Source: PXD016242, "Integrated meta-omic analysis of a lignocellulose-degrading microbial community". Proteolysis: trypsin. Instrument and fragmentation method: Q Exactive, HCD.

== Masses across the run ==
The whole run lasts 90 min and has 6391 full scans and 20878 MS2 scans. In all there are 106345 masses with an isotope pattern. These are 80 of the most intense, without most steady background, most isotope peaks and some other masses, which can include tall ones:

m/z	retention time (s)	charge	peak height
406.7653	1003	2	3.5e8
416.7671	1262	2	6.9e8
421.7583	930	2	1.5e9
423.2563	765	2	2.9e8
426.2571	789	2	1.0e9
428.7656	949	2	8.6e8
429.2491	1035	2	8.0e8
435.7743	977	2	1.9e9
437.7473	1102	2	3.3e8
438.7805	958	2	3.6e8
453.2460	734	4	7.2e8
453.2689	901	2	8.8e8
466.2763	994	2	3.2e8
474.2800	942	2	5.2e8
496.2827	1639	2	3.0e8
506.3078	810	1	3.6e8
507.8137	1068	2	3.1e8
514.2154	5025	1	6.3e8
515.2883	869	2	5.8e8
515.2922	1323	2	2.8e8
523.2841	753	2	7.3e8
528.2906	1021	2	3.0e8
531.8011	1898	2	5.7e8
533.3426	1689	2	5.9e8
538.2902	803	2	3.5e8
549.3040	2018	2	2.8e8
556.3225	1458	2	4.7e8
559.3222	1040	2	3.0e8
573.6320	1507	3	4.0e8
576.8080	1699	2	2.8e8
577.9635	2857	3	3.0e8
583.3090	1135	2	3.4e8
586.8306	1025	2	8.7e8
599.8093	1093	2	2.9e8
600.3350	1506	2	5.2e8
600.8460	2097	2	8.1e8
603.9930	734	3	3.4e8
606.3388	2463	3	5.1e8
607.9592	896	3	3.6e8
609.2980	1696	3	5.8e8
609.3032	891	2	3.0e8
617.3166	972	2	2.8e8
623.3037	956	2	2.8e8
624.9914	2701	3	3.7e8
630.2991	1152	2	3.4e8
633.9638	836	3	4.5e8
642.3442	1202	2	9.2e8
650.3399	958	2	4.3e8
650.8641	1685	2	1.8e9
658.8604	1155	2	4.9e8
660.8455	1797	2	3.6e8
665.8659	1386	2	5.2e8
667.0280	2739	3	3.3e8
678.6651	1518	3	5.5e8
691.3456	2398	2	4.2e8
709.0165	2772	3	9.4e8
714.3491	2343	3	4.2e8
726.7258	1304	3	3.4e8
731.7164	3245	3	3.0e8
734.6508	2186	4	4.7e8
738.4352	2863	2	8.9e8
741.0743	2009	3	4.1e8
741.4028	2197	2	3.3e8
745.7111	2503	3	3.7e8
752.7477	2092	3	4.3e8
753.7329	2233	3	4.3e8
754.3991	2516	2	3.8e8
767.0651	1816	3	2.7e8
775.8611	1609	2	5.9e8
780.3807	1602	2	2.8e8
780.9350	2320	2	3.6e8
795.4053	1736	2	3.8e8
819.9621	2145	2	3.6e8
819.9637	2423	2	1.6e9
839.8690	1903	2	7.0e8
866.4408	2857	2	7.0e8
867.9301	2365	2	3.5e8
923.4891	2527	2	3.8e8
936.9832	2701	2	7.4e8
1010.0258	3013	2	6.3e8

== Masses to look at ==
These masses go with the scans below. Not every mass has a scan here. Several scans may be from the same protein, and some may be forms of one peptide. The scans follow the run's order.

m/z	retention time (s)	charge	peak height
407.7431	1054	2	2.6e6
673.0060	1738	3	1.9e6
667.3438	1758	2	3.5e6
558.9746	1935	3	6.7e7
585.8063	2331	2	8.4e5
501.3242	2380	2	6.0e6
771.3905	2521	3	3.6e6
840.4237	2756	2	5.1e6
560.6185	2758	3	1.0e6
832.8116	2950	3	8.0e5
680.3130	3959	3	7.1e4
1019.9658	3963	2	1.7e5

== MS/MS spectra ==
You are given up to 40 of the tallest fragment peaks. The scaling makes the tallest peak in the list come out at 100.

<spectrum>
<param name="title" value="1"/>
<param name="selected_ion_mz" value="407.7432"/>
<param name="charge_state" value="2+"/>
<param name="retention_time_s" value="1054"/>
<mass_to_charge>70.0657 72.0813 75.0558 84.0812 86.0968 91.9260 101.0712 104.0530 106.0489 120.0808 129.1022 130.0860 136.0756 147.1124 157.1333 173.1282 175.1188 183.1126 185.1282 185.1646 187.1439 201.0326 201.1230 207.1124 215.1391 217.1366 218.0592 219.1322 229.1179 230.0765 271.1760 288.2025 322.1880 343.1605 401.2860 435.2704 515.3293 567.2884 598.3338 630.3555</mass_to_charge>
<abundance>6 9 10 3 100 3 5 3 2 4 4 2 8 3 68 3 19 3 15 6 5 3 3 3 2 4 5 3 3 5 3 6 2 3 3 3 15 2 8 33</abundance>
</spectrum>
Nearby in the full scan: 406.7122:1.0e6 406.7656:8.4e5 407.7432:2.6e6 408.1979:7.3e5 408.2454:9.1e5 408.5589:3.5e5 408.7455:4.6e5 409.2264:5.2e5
Peptide: ALDNIIR
Chance of being right: 98%
Assigned peaks: 175.1188 [y1], 288.2025 [y2], 401.2860 [y3], 515.3293 [y4], 630.3555 [y5], 185.1282 [b2], 271.1760 [y2-NH3], 157.1333 [a2], 201.1230 [LD-CO internal], 229.1179 [LD internal], 230.0765 [DN internal], 343.1605 [LDN internal], 86.0968 [Imm-L/I]

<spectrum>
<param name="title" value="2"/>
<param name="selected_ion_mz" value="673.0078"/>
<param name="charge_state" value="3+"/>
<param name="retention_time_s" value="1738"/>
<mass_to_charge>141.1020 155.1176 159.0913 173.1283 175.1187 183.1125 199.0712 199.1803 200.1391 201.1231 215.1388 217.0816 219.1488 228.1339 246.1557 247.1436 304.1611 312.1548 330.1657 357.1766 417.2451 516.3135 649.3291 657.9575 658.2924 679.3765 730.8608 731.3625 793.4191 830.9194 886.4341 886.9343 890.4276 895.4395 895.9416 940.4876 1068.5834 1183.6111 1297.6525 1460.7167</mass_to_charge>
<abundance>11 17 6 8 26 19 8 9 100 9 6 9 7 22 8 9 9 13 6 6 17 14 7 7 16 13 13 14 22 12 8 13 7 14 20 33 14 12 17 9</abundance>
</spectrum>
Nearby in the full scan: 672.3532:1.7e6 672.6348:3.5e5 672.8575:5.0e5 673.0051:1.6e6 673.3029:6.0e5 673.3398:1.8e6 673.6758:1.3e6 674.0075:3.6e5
Peptide: NIESLYNDKFNYVIER
Chance of being right: 99%
Assigned peaks: 175.1187 [y1], 304.1611 [y2], 417.2451 [y3], 516.3135 [y4], 679.3765 [y5], 793.4191 [y6], 940.4876 [y7], 1068.5834 [y8], 1183.6111 [y9], 1297.6525 [y10], 649.3291 [y10++], 1460.7167 [y11], 730.8608 [y11++], 830.9194 [y13++], 895.4395 [y14++], 228.1339 [b2], 357.1766 [b3], 886.4341 [y14-H2O++], 886.9343 [y14-NH3++], 200.1391 [a2], 173.1283 [SL-CO internal], 183.1125 [SL-H2O internal], 199.0712 [ES-H2O internal], 201.1231 [SL internal], 217.0816 [ES internal], 312.1548 [IES-H2O internal], 330.1657 [IES internal], 731.3625 [y11++ M+1], 895.9416 [y14++ M+1]

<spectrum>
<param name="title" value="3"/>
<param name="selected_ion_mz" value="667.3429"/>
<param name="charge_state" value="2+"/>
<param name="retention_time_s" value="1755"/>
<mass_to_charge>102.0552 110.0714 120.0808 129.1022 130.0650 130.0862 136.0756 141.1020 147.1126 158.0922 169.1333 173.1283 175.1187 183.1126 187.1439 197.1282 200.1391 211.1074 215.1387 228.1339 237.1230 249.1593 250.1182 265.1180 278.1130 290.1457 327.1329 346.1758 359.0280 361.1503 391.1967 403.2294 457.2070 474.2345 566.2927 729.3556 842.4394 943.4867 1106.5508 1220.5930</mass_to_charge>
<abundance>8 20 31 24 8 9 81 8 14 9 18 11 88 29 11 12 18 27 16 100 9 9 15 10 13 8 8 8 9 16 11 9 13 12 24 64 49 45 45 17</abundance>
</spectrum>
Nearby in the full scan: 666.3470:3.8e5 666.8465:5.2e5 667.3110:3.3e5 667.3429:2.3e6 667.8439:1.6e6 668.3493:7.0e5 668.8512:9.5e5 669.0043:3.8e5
Peptide: INYTIYYLDR
Chance of being right: 99%
Assigned peaks: 175.1187 [y1], 290.1457 [y2], 403.2294 [y3], 566.2927 [y4], 729.3556 [y5], 842.4394 [y6], 943.4867 [y7], 1106.5508 [y8], 1220.5930 [y9], 228.1339 [b2], 391.1967 [b3], 158.0922 [y1-NH3], 211.1074 [b2-NH3], 474.2345 [b4-H2O], 200.1391 [a2], 187.1439 [TI-CO internal], 197.1282 [TI-H2O internal], 215.1387 [TI internal], 237.1230 [YT-CO internal], 250.1182 [NY-CO internal], 265.1180 [YT internal], 278.1130 [NY internal], 327.1329 [YY internal], 136.0756 [Imm-Y]

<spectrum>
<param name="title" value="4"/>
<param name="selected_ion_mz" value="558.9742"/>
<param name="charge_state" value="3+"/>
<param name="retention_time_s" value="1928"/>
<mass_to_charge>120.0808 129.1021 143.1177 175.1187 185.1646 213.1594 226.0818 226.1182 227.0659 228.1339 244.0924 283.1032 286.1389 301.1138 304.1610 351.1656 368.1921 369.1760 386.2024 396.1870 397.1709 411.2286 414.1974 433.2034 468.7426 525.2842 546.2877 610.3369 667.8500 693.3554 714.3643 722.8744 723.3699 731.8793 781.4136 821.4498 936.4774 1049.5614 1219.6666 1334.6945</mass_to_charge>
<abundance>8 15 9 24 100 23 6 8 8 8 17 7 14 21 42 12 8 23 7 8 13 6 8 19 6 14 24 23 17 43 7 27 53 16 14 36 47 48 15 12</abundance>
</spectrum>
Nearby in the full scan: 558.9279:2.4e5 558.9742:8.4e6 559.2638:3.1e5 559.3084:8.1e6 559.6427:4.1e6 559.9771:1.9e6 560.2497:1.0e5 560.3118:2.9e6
Peptide: no peptide assigned

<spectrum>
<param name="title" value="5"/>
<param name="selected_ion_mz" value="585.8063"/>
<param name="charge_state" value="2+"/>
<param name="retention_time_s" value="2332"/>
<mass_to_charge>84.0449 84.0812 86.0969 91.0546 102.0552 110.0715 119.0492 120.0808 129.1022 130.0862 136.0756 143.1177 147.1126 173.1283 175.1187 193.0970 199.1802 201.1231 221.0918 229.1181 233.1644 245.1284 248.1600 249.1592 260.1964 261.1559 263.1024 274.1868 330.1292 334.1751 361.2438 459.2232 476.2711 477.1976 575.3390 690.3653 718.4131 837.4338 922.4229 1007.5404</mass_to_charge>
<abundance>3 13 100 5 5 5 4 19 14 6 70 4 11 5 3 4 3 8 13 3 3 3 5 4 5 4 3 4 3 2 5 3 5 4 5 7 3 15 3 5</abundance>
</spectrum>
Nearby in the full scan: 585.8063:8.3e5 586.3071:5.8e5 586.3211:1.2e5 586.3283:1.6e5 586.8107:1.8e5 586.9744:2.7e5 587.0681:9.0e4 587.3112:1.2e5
Peptide: YGIFDVDLTK
Chance of being right: 99%
Assigned peaks: 147.1126 [y1], 248.1600 [y2], 361.2438 [y3], 476.2711 [y4], 575.3390 [y5], 690.3653 [y6], 837.4338 [y7], 1007.5404 [y9], 221.0918 [b2], 334.1751 [b3], 129.1022 [y1-H2O], 130.0862 [y1-NH3], 193.0970 [a2], 201.1231 [DL-CO internal], 229.1181 [DL internal], 263.1024 [FD internal], 330.1292 [DVD internal], 477.1976 [FDVD internal], 84.0812 [Imm-K-NH3], 86.0969 [Imm-L/I], 120.0808 [Imm-F], 136.0756 [Imm-Y]

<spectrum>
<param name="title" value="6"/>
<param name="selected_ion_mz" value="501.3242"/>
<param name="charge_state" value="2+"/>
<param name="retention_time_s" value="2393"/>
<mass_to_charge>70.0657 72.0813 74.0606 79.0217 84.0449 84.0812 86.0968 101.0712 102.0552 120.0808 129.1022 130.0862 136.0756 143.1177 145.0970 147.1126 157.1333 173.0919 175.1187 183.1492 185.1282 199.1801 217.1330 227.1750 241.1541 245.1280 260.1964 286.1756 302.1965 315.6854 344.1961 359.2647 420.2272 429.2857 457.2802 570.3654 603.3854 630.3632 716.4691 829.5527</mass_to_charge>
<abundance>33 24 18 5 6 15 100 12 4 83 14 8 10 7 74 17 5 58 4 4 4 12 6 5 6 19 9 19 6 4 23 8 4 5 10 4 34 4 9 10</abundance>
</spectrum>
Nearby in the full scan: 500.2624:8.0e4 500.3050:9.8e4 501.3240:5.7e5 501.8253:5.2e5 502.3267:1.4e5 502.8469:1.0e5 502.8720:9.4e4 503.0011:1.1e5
Peptide: TALLPFVLK
Chance of being right: 99%
Assigned peaks: 147.1126 [y1], 260.1964 [y2], 359.2647 [y3], 603.3854 [y5], 302.1965 [y5++], 716.4691 [y6], 829.5527 [y7], 173.0919 [b2], 286.1756 [b3], 129.1022 [y1-H2O], 130.0862 [y1-NH3], 74.0606 [a1], 145.0970 [a2], 157.1333 [AL-CO internal], 185.1282 [AL internal], 199.1801 [LL-CO internal], 217.1330 [PF-CO internal], 227.1750 [LL internal], 245.1280 [PF internal], 344.1961 [PFV internal], 457.2802 [LPFV internal], 70.0657 [Imm-P], 72.0813 [Imm-V], 84.0812 [Imm-K-NH3], 86.0968 [Imm-L/I], 120.0808 [Imm-F]

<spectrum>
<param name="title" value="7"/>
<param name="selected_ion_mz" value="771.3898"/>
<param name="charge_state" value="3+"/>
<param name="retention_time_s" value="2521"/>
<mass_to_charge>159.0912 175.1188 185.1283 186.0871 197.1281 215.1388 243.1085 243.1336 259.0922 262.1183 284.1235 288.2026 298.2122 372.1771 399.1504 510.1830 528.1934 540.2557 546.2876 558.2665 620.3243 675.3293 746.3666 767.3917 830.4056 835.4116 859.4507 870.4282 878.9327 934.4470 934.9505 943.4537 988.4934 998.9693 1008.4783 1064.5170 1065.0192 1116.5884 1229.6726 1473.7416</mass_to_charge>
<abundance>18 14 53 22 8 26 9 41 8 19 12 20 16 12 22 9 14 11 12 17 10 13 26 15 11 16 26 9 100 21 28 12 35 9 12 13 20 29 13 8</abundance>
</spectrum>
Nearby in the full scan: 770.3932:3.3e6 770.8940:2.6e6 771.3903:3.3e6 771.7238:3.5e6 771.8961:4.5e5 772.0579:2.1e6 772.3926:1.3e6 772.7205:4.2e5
Peptide: AILEEPGEDELKELAEEELR
Chance of being right: 99%
Assigned peaks: 175.1188 [y1], 288.2026 [y2], 546.2876 [y4], 675.3293 [y5], 746.3666 [y6], 859.4507 [y7], 988.4934 [y8], 1116.5884 [y9], 1229.6726 [y10], 1473.7416 [y12], 830.4056 [y14++], 878.9327 [y15++], 943.4537 [y16++], 1064.5170 [y18++], 185.1283 [b2], 298.2122 [b3], 934.4470 [y16-H2O++], 998.9693 [y17-H2O++], 215.1388 [LE-CO internal], 243.1336 [LE internal], 259.0922 [EE internal], 284.1235 [EPG internal], 372.1771 [LEE internal], 399.1504 [PGED internal], 528.1934 [PGEDE internal], 934.9505 [y16-H2O++ M+1], 1065.0192 [y18++ M+1]

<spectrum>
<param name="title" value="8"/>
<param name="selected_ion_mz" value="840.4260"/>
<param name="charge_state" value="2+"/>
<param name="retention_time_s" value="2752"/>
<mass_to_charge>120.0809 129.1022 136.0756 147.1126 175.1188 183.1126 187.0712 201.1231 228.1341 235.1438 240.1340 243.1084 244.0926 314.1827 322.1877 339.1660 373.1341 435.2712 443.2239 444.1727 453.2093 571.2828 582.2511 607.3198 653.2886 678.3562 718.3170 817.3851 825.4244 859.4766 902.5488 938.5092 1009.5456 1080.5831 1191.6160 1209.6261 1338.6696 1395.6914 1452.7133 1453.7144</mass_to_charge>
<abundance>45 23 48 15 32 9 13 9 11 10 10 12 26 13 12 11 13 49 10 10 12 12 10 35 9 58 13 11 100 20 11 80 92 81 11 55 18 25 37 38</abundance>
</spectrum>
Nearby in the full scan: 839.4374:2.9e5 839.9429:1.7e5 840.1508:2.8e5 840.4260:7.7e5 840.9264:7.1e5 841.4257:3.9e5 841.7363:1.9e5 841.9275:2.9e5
Peptide: AGVGGEEAALFAGDLFR
Chance of being right: 99%
Assigned peaks: 175.1188 [y1], 322.1877 [y2], 435.2712 [y3], 607.3198 [y5], 678.3562 [y6], 825.4244 [y7], 938.5092 [y8], 1009.5456 [y9], 1080.5831 [y10], 1209.6261 [y11], 1338.6696 [y12], 1395.6914 [y13], 1452.7133 [y14], 228.1341 [b3], 1191.6160 [y11-H2O], 453.2093 [b6-H2O], 582.2511 [b7-H2O], 653.2886 [b8-H2O], 187.0712 [GE internal], 244.0926 [GGE internal], 373.1341 [GGEE internal], 120.0809 [Imm-F], 1453.7144 [y14 M+1]

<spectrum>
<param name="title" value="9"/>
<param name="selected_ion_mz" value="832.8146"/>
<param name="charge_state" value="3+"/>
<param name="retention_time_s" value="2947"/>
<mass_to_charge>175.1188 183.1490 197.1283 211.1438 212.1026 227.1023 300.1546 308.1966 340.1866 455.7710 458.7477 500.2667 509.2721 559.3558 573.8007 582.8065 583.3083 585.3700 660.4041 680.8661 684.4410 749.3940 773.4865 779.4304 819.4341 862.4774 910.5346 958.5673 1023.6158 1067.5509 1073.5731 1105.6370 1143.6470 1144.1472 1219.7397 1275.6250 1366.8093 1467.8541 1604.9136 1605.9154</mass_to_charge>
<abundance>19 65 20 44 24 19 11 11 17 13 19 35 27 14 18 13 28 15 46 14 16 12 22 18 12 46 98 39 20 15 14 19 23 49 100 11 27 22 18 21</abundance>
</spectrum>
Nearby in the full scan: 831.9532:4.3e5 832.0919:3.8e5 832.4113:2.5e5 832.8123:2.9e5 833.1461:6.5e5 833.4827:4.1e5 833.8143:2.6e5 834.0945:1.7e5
Peptide: LPPLETAAVHTFPVLPEVVLTPR
Chance of being right: 99%
Assigned peaks: 175.1188 [y1], 585.3700 [y5], 684.4410 [y6], 910.5346 [y8], 455.7710 [y8++], 1023.6158 [y9], 1219.7397 [y11], 1366.8093 [y12], 1467.8541 [y13], 1604.9136 [y14], 1143.6470 [y21++], 211.1438 [b2], 308.1966 [b3], 183.1490 [a2], 197.1283 [PV internal], 227.1023 [PE internal], 340.1866 [PLE internal], 583.3083 [PLETAA internal], 1144.1472 [y21++ M+1], 1605.9154 [y14 M+1]

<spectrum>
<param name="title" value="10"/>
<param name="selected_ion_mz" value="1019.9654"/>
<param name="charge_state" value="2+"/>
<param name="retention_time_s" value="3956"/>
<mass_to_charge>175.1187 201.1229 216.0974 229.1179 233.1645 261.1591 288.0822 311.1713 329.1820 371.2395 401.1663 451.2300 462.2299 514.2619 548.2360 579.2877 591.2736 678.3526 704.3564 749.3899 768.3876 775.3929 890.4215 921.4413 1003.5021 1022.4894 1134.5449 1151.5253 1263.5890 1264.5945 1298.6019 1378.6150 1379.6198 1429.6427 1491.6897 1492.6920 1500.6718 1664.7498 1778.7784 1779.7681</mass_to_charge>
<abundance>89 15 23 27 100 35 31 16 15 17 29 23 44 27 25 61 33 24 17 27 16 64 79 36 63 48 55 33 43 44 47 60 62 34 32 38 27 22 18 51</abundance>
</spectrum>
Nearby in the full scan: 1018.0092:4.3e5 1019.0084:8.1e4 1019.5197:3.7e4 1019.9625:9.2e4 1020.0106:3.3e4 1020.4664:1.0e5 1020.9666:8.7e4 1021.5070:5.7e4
Peptide: FLDGDLDEMIDALETADR
Chance of being right: 99%
Assigned peaks: 175.1187 [y1], 462.2299 [y4], 591.2736 [y5], 704.3564 [y6], 775.3929 [y7], 890.4215 [y8], 1003.5021 [y9], 1134.5449 [y10], 1263.5890 [y11], 1378.6150 [y12], 1491.6897 [y13], 1778.7784 [y16], 261.1591 [b2], 548.2360 [b5], 233.1645 [a2], 201.1229 [LD-CO internal], 229.1179 [LD internal], 288.0822 [DGD internal], 401.1663 [LDGD internal], 1264.5945 [y11 M+1], 1379.6198 [y12 M+1], 1492.6920 [y13 M+1]

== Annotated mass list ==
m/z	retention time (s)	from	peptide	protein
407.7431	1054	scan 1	ALDNIIR	prfA
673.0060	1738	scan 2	NIESLYNDKFNYVIER	Peptidase M16 domain protein (F4LT06)
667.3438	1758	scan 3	INYTIYYLDR	prfA
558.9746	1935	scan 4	unknown	-
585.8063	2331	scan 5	YGIFDVDLTK	Arginine decarboxylase (B5Y8A8)
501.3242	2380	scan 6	TALLPFVLK	Peptidase M16 domain protein (F4LT06)
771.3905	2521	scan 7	AILEEPGEDELKELAEEELR	prfA
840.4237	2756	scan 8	AGVGGEEAALFAGDLFR	prfA
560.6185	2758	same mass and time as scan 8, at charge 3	AGVGGEEAALFAGDLFR	prfA
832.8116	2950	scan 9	LPPLETAAVHTFPVLPEVVLTPR	Arginine decarboxylase (B5Y8A8)
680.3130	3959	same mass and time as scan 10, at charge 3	FLDGDLDEMIDALETADR	prfA
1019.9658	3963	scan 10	FLDGDLDEMIDALETADR	prfA

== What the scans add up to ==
- Scans 1, 3, 7, 8 and 10: 5 peptides of Peptide chain release factor 1 (prfA, B5Y8S6, Coprothermobacter proteolyticus). These scans cover residues 2-8, 65-84, 118-134 and 322-349 of its 360 residues.
- Scans 2 and 6: 2 peptides of Peptidase M16 domain protein (TEPIRE1_1230, F4LT06, Tepidanaerobacter acetatoxydans). These scans cover residues 55-63 and 154-169 of its 432 residues.
- Scans 5 and 9: 2 peptides of Arginine decarboxylase (COPRO5265_0657, B5Y8A8, Coprothermobacter proteolyticus). These scans cover residues 315-324 and 390-412 of its 485 residues.